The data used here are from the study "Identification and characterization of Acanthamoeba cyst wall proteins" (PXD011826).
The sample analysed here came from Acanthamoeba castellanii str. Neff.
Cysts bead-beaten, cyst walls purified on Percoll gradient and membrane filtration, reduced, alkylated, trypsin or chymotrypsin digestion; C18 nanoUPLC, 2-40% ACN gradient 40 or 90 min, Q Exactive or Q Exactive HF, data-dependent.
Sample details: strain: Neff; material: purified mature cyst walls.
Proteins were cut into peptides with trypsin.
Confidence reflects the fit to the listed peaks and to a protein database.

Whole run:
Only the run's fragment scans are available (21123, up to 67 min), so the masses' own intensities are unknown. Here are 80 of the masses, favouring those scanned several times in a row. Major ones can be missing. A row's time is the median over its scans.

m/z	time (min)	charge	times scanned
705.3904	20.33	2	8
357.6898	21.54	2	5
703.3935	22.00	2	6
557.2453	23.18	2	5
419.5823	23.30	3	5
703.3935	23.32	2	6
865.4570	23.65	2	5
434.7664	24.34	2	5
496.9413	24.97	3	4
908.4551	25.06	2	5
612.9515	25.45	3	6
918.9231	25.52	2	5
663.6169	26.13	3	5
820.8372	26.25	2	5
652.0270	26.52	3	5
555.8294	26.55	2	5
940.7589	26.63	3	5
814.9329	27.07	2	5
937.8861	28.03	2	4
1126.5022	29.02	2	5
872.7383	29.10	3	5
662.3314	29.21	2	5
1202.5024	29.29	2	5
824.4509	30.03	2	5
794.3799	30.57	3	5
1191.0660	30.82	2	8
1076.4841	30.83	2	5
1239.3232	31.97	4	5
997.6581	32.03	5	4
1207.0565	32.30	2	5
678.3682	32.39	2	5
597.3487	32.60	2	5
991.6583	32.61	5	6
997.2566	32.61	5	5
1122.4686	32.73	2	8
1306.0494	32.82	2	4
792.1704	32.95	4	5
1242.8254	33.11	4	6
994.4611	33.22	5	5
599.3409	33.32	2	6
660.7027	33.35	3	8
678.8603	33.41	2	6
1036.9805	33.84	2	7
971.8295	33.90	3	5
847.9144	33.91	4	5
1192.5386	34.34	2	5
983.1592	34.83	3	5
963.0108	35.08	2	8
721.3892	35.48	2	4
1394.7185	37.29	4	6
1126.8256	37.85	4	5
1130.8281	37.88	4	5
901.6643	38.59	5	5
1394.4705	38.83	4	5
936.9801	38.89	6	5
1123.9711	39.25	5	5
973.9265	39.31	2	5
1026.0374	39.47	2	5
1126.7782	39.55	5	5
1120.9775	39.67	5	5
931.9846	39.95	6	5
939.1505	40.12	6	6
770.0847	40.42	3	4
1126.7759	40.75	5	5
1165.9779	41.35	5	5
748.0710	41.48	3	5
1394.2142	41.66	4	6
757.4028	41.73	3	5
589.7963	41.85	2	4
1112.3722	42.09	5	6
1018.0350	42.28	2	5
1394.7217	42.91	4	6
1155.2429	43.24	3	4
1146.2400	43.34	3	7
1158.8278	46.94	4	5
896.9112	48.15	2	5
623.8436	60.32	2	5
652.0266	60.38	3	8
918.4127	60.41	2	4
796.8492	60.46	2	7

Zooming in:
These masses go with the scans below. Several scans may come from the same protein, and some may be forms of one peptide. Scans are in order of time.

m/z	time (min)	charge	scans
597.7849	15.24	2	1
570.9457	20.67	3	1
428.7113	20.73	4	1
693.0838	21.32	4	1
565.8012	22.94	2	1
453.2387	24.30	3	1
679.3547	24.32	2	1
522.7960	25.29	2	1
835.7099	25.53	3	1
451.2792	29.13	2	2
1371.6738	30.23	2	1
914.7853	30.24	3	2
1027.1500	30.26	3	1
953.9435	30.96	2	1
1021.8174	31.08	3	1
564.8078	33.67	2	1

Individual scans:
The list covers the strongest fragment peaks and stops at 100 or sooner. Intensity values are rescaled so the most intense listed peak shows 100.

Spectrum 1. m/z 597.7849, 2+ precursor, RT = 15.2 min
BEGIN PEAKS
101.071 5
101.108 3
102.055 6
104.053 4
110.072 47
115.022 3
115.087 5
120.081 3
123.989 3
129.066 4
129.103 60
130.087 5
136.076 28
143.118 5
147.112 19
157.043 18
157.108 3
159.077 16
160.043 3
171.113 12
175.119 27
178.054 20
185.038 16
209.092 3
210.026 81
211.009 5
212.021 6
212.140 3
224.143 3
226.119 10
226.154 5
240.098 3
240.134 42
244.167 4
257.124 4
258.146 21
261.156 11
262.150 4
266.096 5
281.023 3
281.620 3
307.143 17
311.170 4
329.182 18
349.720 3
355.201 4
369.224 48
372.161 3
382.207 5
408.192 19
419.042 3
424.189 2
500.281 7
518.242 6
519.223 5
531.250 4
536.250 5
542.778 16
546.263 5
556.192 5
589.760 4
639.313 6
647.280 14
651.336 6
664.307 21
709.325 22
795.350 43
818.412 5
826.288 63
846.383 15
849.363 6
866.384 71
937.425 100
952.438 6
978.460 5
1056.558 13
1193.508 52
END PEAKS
Candidate: ASVAAMQQTC(+57.02)K (0.99)
From: Phosphoenolpyruvate phosphomutase (ACA1_144890, L8GDU1)
Fragment annotation: Q immonium 101.07, K immonium 101.11, M immonium 104.05, y1-18 129.10, y1-17 130.09, y1 147.11, b2 159.08, b3-18 240.13, b3 258.15, y2 307.14, b4-18 311.17, b4 329.18, b5-18 382.21, y3 408.19, y4-18 518.24, y4-17 519.22, y4 536.25, y5-17 647.28, y5 664.31, y6 795.35, y7-17 849.36, y7 866.38, y8 937.43

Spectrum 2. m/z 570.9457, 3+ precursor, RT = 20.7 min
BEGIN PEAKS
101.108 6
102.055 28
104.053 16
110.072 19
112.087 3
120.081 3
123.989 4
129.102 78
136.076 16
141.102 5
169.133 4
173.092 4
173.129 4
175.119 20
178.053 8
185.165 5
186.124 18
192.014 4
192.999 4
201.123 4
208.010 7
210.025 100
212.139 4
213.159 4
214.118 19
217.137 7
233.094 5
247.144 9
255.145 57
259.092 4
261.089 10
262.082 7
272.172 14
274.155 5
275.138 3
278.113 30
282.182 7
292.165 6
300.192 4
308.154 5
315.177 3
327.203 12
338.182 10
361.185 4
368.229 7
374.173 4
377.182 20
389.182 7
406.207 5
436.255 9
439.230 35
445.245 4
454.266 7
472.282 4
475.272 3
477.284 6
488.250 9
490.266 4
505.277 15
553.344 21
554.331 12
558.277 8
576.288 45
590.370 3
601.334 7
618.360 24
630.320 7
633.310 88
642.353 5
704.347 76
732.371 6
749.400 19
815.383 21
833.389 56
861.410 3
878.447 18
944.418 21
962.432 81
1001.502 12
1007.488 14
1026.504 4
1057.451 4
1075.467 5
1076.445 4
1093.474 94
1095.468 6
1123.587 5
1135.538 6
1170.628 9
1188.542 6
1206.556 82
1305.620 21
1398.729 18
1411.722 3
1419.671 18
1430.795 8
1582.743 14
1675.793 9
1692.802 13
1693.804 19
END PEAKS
Candidate: KYNVLMEEAGHTYR (0.99)
From: thioredoxin-dependent peroxiredoxin (ACA1_259510, L8GF83)
Fragment annotation: a1 101.11, E immonium 102.06, M immonium 104.05, H immonium 110.07, R-17 immonium 112.09, Y immonium 136.08, y1 175.12, int VL-28 185.17, int NV-28 186.12, int VL 213.16, int NV 214.12, int ME-28 233.09, int EE 259.09, int ME 261.09, b2-18 274.16, b2-17 275.14, int YN 278.11, b2 292.17, y5-18^2 308.15, int NVL 327.20, y2 338.18, int LME 374.17, int YNV 377.18, b3-17 389.18, b3 406.21, y3 439.23, a4 477.28, b4-17 488.25, int YNVL 490.27, b4 505.28, y4-18 558.28, y4 576.29, b5-17 601.33, b5 618.36, y5 633.31, y6 704.35, b6-17 732.37, b6 749.40, y7-18 815.38, y7 833.39, b7-17 861.41, b7 878.45, y8-18 944.42, y8 962.43, b8 1007.49, y9-18 1075.47, y9-17 1076.45, y9 1093.47, b10 1135.54, y10-18 1188.54, y10 1206.56, y11 1305.62, y12 1419.67, y13 1582.74

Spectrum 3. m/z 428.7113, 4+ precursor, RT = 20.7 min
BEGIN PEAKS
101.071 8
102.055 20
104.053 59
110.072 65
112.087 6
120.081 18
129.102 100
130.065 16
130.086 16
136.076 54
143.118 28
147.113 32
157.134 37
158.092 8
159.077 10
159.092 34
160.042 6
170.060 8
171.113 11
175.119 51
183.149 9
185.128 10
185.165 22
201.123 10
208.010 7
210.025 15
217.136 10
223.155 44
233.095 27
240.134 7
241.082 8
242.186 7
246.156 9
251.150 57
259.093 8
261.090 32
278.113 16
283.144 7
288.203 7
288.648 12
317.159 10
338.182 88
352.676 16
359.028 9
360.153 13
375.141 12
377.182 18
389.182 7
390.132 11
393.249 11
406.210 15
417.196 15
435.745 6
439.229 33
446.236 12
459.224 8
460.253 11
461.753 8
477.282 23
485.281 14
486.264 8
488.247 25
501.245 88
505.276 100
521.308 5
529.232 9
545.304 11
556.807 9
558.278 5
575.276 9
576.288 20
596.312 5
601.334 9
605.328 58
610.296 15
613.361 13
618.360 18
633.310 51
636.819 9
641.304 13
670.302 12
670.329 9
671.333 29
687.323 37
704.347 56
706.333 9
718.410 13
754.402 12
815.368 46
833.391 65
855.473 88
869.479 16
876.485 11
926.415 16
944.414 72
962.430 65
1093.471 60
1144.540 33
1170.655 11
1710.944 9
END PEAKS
Candidate: KYNVLMEEAGHTYR selected as M+1 (0.99)
From: thioredoxin-dependent peroxiredoxin (ACA1_259510, L8GF83)
Fragment annotation: E immonium 102.06, M immonium 104.05, H immonium 110.07, R-17 immonium 112.09, Y immonium 136.08, y1-17 158.09, y1 175.12, int ME-28 233.10, int EE-18 241.08, int EE 259.09, int ME 261.09, int YN 278.11, y4^2 288.65, y5^2 317.16, y2 338.18, y6^2 352.68, int YNV 377.18, b3-17 389.18, int MEE 390.13, b3 406.21, y7^2 417.20, y3 439.23, a4 477.28, b4-17 488.25, b4 505.28, y4-18 558.28, y4 576.29, b5-17 601.33, b5 618.36, y5 633.31, b12^2 687.32, y6 704.35, y7 833.39, y8-18 944.41, y8 962.43, y9 1093.47

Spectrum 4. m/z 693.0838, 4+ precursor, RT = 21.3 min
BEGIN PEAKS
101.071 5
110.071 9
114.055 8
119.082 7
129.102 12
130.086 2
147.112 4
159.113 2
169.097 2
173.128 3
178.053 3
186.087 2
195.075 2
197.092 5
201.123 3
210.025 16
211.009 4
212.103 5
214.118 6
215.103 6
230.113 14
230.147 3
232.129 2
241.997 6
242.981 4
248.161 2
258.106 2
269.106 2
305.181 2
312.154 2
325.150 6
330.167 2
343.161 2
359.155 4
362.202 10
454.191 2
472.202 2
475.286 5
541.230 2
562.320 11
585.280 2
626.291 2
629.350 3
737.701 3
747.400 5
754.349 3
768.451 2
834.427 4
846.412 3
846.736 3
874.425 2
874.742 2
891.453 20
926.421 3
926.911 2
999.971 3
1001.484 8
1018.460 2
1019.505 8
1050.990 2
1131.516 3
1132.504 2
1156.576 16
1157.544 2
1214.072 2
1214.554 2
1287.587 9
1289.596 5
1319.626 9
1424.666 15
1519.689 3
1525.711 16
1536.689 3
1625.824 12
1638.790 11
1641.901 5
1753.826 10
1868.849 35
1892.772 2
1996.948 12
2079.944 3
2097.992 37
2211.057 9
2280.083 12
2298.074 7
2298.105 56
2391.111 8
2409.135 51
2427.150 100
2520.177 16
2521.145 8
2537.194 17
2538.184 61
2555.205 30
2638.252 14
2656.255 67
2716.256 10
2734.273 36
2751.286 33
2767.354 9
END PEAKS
Candidate: (+42.01)-ATQESLTKDDLTHMHQGSGQSIGGTK (0.99)
From: Uncharacterized protein (ACA1_142250, L8HAI8)
Fragment annotation: Q immonium 101.07, H immonium 110.07, b1 114.06, y1-18 129.10, y1-17 130.09, y1 147.11, int SL-28 173.13, int QG 186.09, b2-18 197.09, int SL 201.12, int TQ-18 212.10, b2 215.10, int TQ 230.11, y2-18 230.15, y2 248.16, int QE 258.11, int HM 269.11, y3 305.18, int ESL-18 312.15, b3-18 325.15, int ESL 330.17, b3 343.16, int TQE 359.16, y4 362.20, b4-18 454.19, b4 472.20, y5 475.29, b5-18 541.23, y6 562.32, y17^3 585.28, y21^3 737.70, y8 747.40, y15-18^2 754.35, y9 834.43, y10-17 874.43, y10 891.45, y18-17^2 926.42, y11 1019.51, b10 1131.52, y12 1156.58, y23^2 1214.07, y25-18^2 1319.63, y14 1424.67, y15 1525.71, y16 1638.79, y17 1753.83, y18 1868.85, y19 1996.95, b19 2079.94, y20 2097.99, y21 2211.06, y22-18 2280.08, y22 2298.11, b22-17 2391.11, y23-18 2409.14, y23 2427.15, y24-18 2537.19, y24-17 2538.18, y24 2555.21, y25-18 2638.25, y25 2656.26

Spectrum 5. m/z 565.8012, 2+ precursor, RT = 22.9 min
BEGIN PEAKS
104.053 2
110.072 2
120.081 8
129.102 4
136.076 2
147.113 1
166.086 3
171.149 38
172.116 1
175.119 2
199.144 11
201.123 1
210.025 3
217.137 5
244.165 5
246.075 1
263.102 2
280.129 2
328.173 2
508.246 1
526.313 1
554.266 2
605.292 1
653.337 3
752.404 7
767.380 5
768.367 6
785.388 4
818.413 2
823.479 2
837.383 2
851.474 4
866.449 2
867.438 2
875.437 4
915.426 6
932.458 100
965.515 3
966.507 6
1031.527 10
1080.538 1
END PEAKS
Candidate: VVGGGRPEVNF (0.99)
From: Uncharacterized protein (ACA1_142250, L8HAI8)
Fragment annotation: F immonium 120.08, y1 166.09, a2 171.15, b2 199.14, y2-17 263.10, y2 280.13, int GGGR 328.17, b6 526.31, y5 605.29, b8 752.40, y7 818.41, a9 823.48, b9 851.47, y8 875.44, y9-17 915.43, y9 932.46, b10 965.52, y10 1031.53

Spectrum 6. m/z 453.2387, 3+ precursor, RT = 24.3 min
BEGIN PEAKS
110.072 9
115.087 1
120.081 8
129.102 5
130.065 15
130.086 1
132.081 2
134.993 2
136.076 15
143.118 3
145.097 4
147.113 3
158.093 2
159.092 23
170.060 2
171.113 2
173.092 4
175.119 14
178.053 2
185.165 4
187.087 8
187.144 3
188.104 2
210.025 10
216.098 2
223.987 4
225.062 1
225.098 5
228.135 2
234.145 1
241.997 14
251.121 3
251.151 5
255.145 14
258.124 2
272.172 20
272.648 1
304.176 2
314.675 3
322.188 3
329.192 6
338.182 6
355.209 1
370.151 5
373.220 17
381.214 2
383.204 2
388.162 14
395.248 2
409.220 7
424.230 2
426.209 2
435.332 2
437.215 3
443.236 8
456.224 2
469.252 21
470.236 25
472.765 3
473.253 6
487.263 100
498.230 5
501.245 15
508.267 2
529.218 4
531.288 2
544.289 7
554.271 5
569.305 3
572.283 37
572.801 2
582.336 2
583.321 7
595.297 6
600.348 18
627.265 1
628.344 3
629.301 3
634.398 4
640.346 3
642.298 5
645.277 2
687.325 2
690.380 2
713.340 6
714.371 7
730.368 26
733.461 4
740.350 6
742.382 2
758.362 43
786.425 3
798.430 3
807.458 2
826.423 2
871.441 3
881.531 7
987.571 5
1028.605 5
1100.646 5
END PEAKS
Candidate: YSHLAWINTPR (0.99)
From: thioredoxin-dependent peroxiredoxin (ACA1_259510, L8GF83)
Fragment annotation: H immonium 110.07, Y immonium 136.08, y1-17 158.09, W immonium 159.09, y1 175.12, int NT-28 188.10, int NT 216.10, int SH 225.10, int IN 228.14, int HL 251.15, y2-17 255.15, int AW 258.12, y2 272.17, int HLA 322.19, int SHL 338.18, y3-18 355.21, b3-18 370.15, y3 373.22, b3 388.16, int SHLA 409.22, y4-18 469.25, y4-17 470.24, a4 473.25, y4 487.26, b4 501.25, int HLAW 508.27, a5 544.29, b5-18 554.27, b5 572.28, y5-18 582.34, y5-17 583.32, y5 600.35, a6 730.37, b6-18 740.35, b6 758.36, y6 786.43, b7 871.44

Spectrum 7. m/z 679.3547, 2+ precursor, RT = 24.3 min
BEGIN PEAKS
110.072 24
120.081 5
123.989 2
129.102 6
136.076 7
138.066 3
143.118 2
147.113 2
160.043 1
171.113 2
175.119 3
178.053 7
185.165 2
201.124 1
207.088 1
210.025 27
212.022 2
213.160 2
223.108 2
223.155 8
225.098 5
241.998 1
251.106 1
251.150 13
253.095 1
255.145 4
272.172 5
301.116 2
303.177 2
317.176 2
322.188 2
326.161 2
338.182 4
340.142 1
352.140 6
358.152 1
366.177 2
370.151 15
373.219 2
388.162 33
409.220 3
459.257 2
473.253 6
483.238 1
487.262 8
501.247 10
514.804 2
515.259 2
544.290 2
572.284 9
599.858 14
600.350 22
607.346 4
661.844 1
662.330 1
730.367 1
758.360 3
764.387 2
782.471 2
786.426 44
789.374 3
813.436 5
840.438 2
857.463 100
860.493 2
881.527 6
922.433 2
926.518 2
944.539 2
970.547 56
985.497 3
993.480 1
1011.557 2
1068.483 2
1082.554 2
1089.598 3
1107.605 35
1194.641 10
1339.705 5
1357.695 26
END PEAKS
Same neutral mass as scan 6, at another charge and at about the same time. Shared peaks include scan 6's b5, b6, y1, y2, y3, y4, y5 and y6.
Candidate: YSHLAWINTPR (0.99)
From: thioredoxin-dependent peroxiredoxin (ACA1_259510, L8GF83)
Fragment annotation: H immonium 110.07, Y immonium 136.08, y1 175.12, int SH-18 207.09, a2 223.11, int HL-28 223.16, int SH 225.10, b2 251.11, int HL 251.15, y2-17 255.15, y2 272.17, int HLA 322.19, int SHL 338.18, b3-18 370.15, y3 373.22, b3 388.16, int SHLA 409.22, a4 473.25, b4-18 483.24, y4 487.26, b4 501.25, int WINT 515.26, a5 544.29, b5 572.28, y5 600.35, a6 730.37, b6 758.36, y6 786.43, y7-17 840.44, y7 857.46, y8 970.55, b8 985.50, y9-18 1089.60, y9 1107.61, y10 1194.64, parent 1357.70

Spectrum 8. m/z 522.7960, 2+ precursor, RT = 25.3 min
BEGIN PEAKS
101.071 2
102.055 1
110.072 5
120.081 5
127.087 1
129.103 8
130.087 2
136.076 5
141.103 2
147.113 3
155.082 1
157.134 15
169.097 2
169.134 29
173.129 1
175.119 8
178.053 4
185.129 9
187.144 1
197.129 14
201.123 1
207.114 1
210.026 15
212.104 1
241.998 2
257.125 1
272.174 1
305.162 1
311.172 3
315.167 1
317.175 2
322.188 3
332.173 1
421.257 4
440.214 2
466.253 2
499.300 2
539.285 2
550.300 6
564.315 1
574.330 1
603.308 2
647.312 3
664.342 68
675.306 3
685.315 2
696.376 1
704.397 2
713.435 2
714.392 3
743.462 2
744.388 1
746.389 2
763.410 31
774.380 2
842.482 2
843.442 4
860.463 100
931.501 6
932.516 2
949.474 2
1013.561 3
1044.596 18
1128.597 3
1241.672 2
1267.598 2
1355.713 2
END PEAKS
Candidate: IAPVNEVFR (0.99)
From: Phosphoenolpyruvate phosphomutase (ACA1_144890, L8GDU1)
Fragment annotation: E immonium 102.06, F immonium 120.08, int AP-28 141.10, a2 157.13, int AP 169.10, int PV-28 169.13, y1 175.12, b2 185.13, int PV 197.13, y2-17 305.16, int PVN 311.17, y2 322.19, y3 421.26, int PVNE 440.21, y8^2 466.25, int PVNEV 539.29, y4 550.30, y5-17 647.31, y5 664.34, y6-17 746.39, y6 763.41, y7-17 843.44, y7 860.46, y8 931.50

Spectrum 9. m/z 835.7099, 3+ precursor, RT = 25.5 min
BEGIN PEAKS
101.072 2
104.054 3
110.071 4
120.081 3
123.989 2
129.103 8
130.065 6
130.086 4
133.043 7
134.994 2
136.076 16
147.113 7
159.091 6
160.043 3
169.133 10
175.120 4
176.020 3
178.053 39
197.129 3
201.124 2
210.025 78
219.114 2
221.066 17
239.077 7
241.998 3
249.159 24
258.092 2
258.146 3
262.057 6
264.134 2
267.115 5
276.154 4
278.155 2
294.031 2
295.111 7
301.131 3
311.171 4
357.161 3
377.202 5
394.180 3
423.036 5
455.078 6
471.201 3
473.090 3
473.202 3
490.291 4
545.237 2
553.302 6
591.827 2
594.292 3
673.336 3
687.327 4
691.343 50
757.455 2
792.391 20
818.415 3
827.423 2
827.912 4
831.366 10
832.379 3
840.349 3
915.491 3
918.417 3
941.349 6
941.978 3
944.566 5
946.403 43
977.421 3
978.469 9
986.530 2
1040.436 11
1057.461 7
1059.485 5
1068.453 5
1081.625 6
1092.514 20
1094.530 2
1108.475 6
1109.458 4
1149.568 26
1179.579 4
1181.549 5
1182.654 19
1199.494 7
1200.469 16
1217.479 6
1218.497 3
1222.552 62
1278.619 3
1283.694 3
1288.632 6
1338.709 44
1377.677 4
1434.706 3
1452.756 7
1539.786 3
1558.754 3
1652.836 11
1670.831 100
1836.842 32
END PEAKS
Candidate: QYVDEHGEVC(+57.02)PVNWTPGSATMK (0.90)
From: thioredoxin-dependent peroxiredoxin (ACA1_259510, L8GF83)
Fragment annotation: a1 101.07, M immonium 104.05, H immonium 110.07, y1-18 129.10, y1-17 130.09, C(cam) immonium 133.04, Y immonium 136.08, y1 147.11, W immonium 159.09, a2 264.13, y2 278.16, int PVN 311.17, int VC(+57.02)P 357.16, int C(+57.02)PVN 471.20, int PGSATM 545.24, y6 594.29, y7-18 673.34, y7 691.34, y8 792.39, y9 978.47, b9-17 1040.44, b9 1057.46, y10 1092.51, b10-17 1200.47, b10 1217.48, y12 1288.63

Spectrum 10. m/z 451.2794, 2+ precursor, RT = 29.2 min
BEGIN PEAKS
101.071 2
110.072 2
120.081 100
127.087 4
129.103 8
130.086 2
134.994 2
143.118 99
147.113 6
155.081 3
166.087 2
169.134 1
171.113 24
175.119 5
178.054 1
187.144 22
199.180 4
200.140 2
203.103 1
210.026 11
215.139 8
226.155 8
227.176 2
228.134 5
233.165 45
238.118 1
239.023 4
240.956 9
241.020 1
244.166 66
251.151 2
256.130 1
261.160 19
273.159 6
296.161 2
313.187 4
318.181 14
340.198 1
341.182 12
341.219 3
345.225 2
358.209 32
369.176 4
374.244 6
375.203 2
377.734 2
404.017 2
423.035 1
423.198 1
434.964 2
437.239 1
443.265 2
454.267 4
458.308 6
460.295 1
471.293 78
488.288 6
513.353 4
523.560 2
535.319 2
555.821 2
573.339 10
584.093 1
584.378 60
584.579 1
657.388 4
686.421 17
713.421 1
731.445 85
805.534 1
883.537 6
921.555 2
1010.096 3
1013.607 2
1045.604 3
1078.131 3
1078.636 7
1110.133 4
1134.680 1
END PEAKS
Candidate: GLFIINPK (0.99)
From: thioredoxin-dependent peroxiredoxin (ACA1_259510, L8GF83)
Fragment annotation: F immonium 120.08, y1-18 129.10, y1-17 130.09, a2 143.12, y1 147.11, b2 171.11, int II-28 199.18, int IN-28 200.14, y2-18 226.16, int II 227.18, int IN 228.13, int LF-28 233.17, y2 244.17, int LF 261.16, b3 318.18, y3-18 340.20, y3-17 341.18, int IIN 341.22, y3 358.21, int LFI 374.24, y4-17 454.27, y4 471.29, int FIIN 488.29, y5 584.38, y6 731.45

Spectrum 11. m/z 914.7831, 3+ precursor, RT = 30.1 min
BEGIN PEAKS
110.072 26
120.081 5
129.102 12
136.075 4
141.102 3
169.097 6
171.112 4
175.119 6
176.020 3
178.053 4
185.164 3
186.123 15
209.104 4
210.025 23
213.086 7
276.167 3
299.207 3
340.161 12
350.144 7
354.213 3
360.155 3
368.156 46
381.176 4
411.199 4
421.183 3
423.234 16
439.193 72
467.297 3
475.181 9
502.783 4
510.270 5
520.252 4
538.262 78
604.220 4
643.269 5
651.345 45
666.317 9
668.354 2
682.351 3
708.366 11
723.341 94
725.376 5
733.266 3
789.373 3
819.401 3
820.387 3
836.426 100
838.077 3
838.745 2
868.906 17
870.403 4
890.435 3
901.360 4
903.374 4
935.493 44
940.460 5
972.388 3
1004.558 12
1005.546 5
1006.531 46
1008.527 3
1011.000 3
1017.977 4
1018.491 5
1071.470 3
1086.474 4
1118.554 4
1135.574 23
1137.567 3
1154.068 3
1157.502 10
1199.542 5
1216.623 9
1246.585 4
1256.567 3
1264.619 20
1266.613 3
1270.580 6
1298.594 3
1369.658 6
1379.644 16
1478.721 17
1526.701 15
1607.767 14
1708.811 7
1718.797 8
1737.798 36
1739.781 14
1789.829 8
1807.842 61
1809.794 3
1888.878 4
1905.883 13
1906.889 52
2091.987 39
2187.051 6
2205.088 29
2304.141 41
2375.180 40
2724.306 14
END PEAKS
Candidate: (+42.01)-STHAVIGKPAPDFDEEAVLGQDFTR (0.99)
From: thioredoxin-dependent peroxiredoxin (ACA1_259510, L8GF83)
Fragment annotation: H immonium 110.07, F immonium 120.08, int PA-28 141.10, int PA 169.10, int AV 171.11, y1 175.12, int GK 186.12, int HA 209.10, b2-18 213.09, y2 276.17, int IGK 299.21, a3 340.16, b3-18 350.14, int GKPA 354.21, int PDF 360.16, b3 368.16, int PAPD 381.18, a4 411.20, b4-18 421.18, y3 423.23, b4 439.19, int PDFD 475.18, b10^2 502.78, a5 510.27, b5-18 520.25, b5 538.26, int PDFDE 604.22, int PAPDFD 643.27, b6 651.35, y5 666.32, b13^2 682.35, b7 708.37, y6 723.34, int PDFDEE 733.27, y7-17 819.40, y7 836.43, b16^2 868.91, y8 935.49, b10 1004.56, y9 1006.53, y18^2 1017.98, y10-17 1118.55, y10 1135.57, b12 1216.62, y11 1264.62, y12 1379.64, b14 1478.72, y13 1526.70, b15 1607.77, b16-18 1718.80, b17-18 1789.83, b17 1807.84, b18-18 1888.88, b18 1906.89, y19 2091.99, b21-18 2187.05, b21 2205.09, y21 2304.14, y22 2375.18

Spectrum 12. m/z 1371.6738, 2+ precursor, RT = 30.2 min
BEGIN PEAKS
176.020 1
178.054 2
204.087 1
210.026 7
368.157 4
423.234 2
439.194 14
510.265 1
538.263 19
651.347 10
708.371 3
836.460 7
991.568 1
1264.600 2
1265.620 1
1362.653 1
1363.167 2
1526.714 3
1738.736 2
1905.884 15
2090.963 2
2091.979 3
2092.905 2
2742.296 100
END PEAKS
The same neutral mass as scan 11, at another charge and at about the same time. The peaks in common include that scan's b3, b4, b5, b6, b7, y3, y13 and y19.
Candidate: (+42.01)-STHAVIGKPAPDFDEEAVLGQDFTR (0.90)
From: thioredoxin-dependent peroxiredoxin (ACA1_259510, L8GF83)
Fragment annotation: b3 368.16, y3 423.23, b4 439.19, a5 510.27, b5 538.26, b6 651.35, b7 708.37, b8 836.46, parent-18^2 1362.65, parent-17^2 1363.17, y13 1526.71, y19 2091.98

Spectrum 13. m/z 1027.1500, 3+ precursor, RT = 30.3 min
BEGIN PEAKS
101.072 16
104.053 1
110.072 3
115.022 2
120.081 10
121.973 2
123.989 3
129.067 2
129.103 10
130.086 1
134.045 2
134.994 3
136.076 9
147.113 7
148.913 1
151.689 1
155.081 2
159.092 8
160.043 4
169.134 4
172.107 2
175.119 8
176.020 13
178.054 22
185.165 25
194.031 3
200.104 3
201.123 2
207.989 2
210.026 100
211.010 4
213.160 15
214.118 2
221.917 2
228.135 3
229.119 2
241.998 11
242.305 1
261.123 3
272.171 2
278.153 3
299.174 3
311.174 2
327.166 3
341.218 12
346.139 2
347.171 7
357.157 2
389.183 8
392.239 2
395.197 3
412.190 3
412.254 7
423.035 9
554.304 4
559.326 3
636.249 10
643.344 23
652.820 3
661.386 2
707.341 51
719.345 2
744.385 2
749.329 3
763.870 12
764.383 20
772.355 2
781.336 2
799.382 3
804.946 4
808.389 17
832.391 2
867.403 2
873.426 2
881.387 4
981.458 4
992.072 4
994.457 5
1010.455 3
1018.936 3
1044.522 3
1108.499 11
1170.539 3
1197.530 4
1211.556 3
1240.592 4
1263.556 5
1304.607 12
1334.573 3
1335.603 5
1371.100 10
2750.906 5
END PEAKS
Candidate: LVQAFQYVDEHGEVC(+57.02)PVNWTPGSATM(+15.99)K (0.85)
From: thioredoxin-dependent peroxiredoxin (ACA1_259510, L8GF83)
Fragment annotation: Q immonium 101.07, M immonium 104.05, H immonium 110.07, F immonium 120.08, y1-18 129.10, y1-17 130.09, Y immonium 136.08, y1 147.11, W immonium 159.09, a2 185.17, b2 213.16, int VQA 299.17, int PVN 311.17, b3 341.22, int QAF 347.17, int VC(+57.02)P 357.16, y3 395.20, b4 412.25, b5 559.33, y7-64 643.34, y12^2 652.82, y7 707.34, y8-64 744.39, b14-18^2 799.38, y8 808.39

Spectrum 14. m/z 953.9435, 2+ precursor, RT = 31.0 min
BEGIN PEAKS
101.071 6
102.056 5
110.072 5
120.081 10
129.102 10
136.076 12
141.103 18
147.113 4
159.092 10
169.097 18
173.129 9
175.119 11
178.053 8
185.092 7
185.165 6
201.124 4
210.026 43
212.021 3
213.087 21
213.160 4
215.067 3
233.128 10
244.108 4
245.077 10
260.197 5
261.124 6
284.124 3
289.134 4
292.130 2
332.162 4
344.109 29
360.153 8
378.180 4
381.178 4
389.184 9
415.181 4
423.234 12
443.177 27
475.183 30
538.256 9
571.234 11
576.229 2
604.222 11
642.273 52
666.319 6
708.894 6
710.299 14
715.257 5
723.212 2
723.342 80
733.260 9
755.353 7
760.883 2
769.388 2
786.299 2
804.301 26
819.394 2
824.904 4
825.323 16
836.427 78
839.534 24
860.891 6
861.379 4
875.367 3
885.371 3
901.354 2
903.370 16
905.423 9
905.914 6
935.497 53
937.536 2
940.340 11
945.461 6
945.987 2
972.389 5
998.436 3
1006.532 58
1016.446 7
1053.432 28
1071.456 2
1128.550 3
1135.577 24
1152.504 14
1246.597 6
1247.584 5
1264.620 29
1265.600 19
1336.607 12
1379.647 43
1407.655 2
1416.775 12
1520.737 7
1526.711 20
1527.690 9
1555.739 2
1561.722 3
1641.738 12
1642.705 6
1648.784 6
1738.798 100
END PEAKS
Against scan 11, this peptide measures about 835.46 Da lighter. Recurring here: that scan's y6, y7, y8, y9, y10, y11, y12 and y13. Shifted by that mass: that scan's b10 to 169.10 (b2 here), b12 to 381.18 (b4 here), b17 to 972.39 (b9 here), b18 to 1071.46 (b10 here).
Candidate: PAPDFDEEAVLGQDFTR (0.99)
From: thioredoxin-dependent peroxiredoxin (ACA1_259510, L8GF83)
Fragment annotation: Q immonium 101.07, E immonium 102.06, F immonium 120.08, a2 141.10, b2 169.10, y1 175.12, int PD-28 185.09, int VL-28 185.17, int PD 213.09, int VL 213.16, int DE 245.08, int APD 284.12, int PDF 360.15, b4 381.18, y3 423.23, int PDFD 475.18, y4 538.26, int PDFDE 604.22, y5 666.32, y6 723.34, y13-17^2 755.35, y7-17 819.39, y7 836.43, y15-18^2 860.89, y15-17^2 861.38, b8 901.35, y16^2 905.42, y8 935.50, b9 972.39, y9 1006.53, b10 1071.46, y10 1135.58, y11-18 1246.60, y11-17 1247.58, y11 1264.62, y12 1379.65, y13 1526.71, y14 1641.74, y15 1738.80

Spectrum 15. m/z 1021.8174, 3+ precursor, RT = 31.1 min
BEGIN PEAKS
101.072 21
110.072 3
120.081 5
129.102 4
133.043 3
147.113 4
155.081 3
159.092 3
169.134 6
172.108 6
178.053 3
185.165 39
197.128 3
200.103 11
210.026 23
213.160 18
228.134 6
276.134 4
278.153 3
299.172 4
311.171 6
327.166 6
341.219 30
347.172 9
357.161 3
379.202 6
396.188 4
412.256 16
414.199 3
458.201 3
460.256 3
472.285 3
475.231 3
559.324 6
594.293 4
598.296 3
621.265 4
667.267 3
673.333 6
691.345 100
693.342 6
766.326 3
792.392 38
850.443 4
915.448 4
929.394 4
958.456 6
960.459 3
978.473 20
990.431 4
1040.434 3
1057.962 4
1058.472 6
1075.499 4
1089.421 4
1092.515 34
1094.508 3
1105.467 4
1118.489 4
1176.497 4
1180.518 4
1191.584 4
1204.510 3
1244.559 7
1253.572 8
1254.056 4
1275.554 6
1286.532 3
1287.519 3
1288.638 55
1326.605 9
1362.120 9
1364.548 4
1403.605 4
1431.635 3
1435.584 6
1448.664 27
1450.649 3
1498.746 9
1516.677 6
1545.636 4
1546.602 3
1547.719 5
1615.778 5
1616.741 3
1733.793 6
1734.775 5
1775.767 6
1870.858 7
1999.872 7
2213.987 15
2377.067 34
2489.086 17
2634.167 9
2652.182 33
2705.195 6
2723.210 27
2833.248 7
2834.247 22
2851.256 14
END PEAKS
Relative to scan 13, this peptide measures about 16.00 Da lighter. Shared peaks include that scan's b2, b3, b4, b5 and y1. Shifted by that mass: scan 13's y3 to 379.20, y7 to 691.35, y8 to 792.39.
Candidate: LVQAFQYVDEHGEVC(+57.02)PVNWTPGSATMK (0.99)
From: thioredoxin-dependent peroxiredoxin (ACA1_259510, L8GF83)
Fragment annotation: Q immonium 101.07, H immonium 110.07, F immonium 120.08, y1-18 129.10, C(cam) immonium 133.04, y1 147.11, int PG 155.08, W immonium 159.09, int PV-28 169.13, int QA-28 172.11, a2 185.17, int PV 197.13, int QA 200.10, b2 213.16, int VQ 228.13, int FQ 276.13, y2 278.15, int VQA 299.17, int PVN 311.17, b3 341.22, int QAF 347.17, int VC(+57.02)P 357.16, y3 379.20, b4 412.26, int PGSAT 414.20, int QAFQ 475.23, b5 559.32, y6 594.29, int PVNWT 598.30, y7-18 673.33, y7 691.35, y8 792.39, b7 850.44, y9-18 960.46, y9 978.47, y19^2 1057.96, y19^2+i 1058.47, y10-17 1075.50, y10 1092.52, y21-17^2 1180.52, y11 1191.58, y22-17^2 1244.56, y12 1288.64, y23^2 1326.61, y24^2 1362.12, y13-17 1431.64, y13 1448.66, b26-17^2 1450.65, y14 1547.72, b14 1615.78, y16 1733.79, y17 1870.86, y20 2213.99, y21 2377.07, y23-18 2634.17, y23 2652.18, y24-18 2705.20, y24 2723.21, y25-18 2833.25, y25-17 2834.25, y25 2851.26

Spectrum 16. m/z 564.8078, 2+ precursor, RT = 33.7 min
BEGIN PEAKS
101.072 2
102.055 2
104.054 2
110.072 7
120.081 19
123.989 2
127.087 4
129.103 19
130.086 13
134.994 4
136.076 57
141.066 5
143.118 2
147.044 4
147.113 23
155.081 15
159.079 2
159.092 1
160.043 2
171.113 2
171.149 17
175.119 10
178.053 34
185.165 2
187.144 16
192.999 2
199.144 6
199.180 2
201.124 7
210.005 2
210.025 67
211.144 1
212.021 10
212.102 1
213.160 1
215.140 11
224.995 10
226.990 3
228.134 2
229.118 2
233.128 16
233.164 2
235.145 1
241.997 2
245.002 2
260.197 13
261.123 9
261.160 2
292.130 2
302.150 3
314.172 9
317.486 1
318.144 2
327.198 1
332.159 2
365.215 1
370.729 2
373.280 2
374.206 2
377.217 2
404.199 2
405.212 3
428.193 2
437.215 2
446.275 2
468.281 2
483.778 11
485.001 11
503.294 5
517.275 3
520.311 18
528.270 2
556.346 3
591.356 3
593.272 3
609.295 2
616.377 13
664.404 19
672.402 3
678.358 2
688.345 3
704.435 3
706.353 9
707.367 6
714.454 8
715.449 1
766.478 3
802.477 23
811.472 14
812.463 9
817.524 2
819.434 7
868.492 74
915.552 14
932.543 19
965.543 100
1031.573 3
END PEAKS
Candidate: YPGFGSFLIK (0.99)
From: DNAbinding protein HU superfamily protein (ACA1_366610, L8GMK2)
Fragment annotation: F immonium 120.08, int PG-28 127.09, y1-18 129.10, y1-17 130.09, Y immonium 136.08, y1 147.11, int PG 155.08, a2 233.13, int FL-28 233.16, y2 260.20, b2 261.12, int FL 261.16, int FGS 292.13, int PGF 302.15, b3 318.14, y3 373.28, int GSFL 405.21, int PGFGSF 593.27, y6 664.40, y7 811.47, y8 868.49, y9 965.54

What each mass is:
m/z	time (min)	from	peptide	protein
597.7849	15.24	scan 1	ASVAAMQQTC(+57.02)K	Phosphoenolpyruvate phosphomutase (L8GDU1)
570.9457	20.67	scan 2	KYNVLMEEAGHTYR	thioredoxin-dependent peroxiredoxin (L8GF83)
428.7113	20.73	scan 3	KYNVLMEEAGHTYR selected as M+1	thioredoxin-dependent peroxiredoxin (L8GF83)
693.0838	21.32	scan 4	(+42.01)-ATQESLTKDDLTHMHQGSGQSIGGTK	Uncharacterized protein (L8HAI8)
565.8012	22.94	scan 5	VVGGGRPEVNF	Uncharacterized protein (L8HAI8)
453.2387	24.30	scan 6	YSHLAWINTPR	thioredoxin-dependent peroxiredoxin (L8GF83)
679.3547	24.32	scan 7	YSHLAWINTPR	thioredoxin-dependent peroxiredoxin (L8GF83)
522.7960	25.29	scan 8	IAPVNEVFR	Phosphoenolpyruvate phosphomutase (L8GDU1)
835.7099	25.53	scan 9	QYVDEHGEVC(+57.02)PVNWTPGSATMK	thioredoxin-dependent peroxiredoxin (L8GF83)
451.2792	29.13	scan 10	GLFIINPK	thioredoxin-dependent peroxiredoxin (L8GF83)
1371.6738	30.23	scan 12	(+42.01)-STHAVIGKPAPDFDEEAVLGQDFTR	thioredoxin-dependent peroxiredoxin (L8GF83)
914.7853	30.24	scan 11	(+42.01)-STHAVIGKPAPDFDEEAVLGQDFTR	thioredoxin-dependent peroxiredoxin (L8GF83)
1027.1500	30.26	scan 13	LVQAFQYVDEHGEVC(+57.02)PVNWTPGSATM(+15.99)K	thioredoxin-dependent peroxiredoxin (L8GF83)
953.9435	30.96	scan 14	PAPDFDEEAVLGQDFTR	thioredoxin-dependent peroxiredoxin (L8GF83)
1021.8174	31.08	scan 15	LVQAFQYVDEHGEVC(+57.02)PVNWTPGSATMK	thioredoxin-dependent peroxiredoxin (L8GF83)
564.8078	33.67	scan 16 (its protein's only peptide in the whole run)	YPGFGSFLIK	DNAbinding protein HU superfamily protein (L8GMK2) (rests on one peptide)

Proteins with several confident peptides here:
- Scans 1 and 8: 2 peptides of Phosphoenolpyruvate phosphomutase (ACA1_144890, L8GDU1). These scans cover residues 75-85 and 100-108 of its 130 residues.
- Scans 2, 3, 6, 7, 9, 10, 11, 12, 13, 14 and 15: 7 peptides of thioredoxin-dependent peroxiredoxin (ACA1_259510, L8GF83). These scans cover residues 2-26, 80-90, 114-135 and 158-184 of its 199 residues.
- Scans 4 and 5: 2 peptides of Uncharacterized protein (ACA1_142250, L8HAI8). These scans cover residues 2-27 and 98-108 of its 108 residues.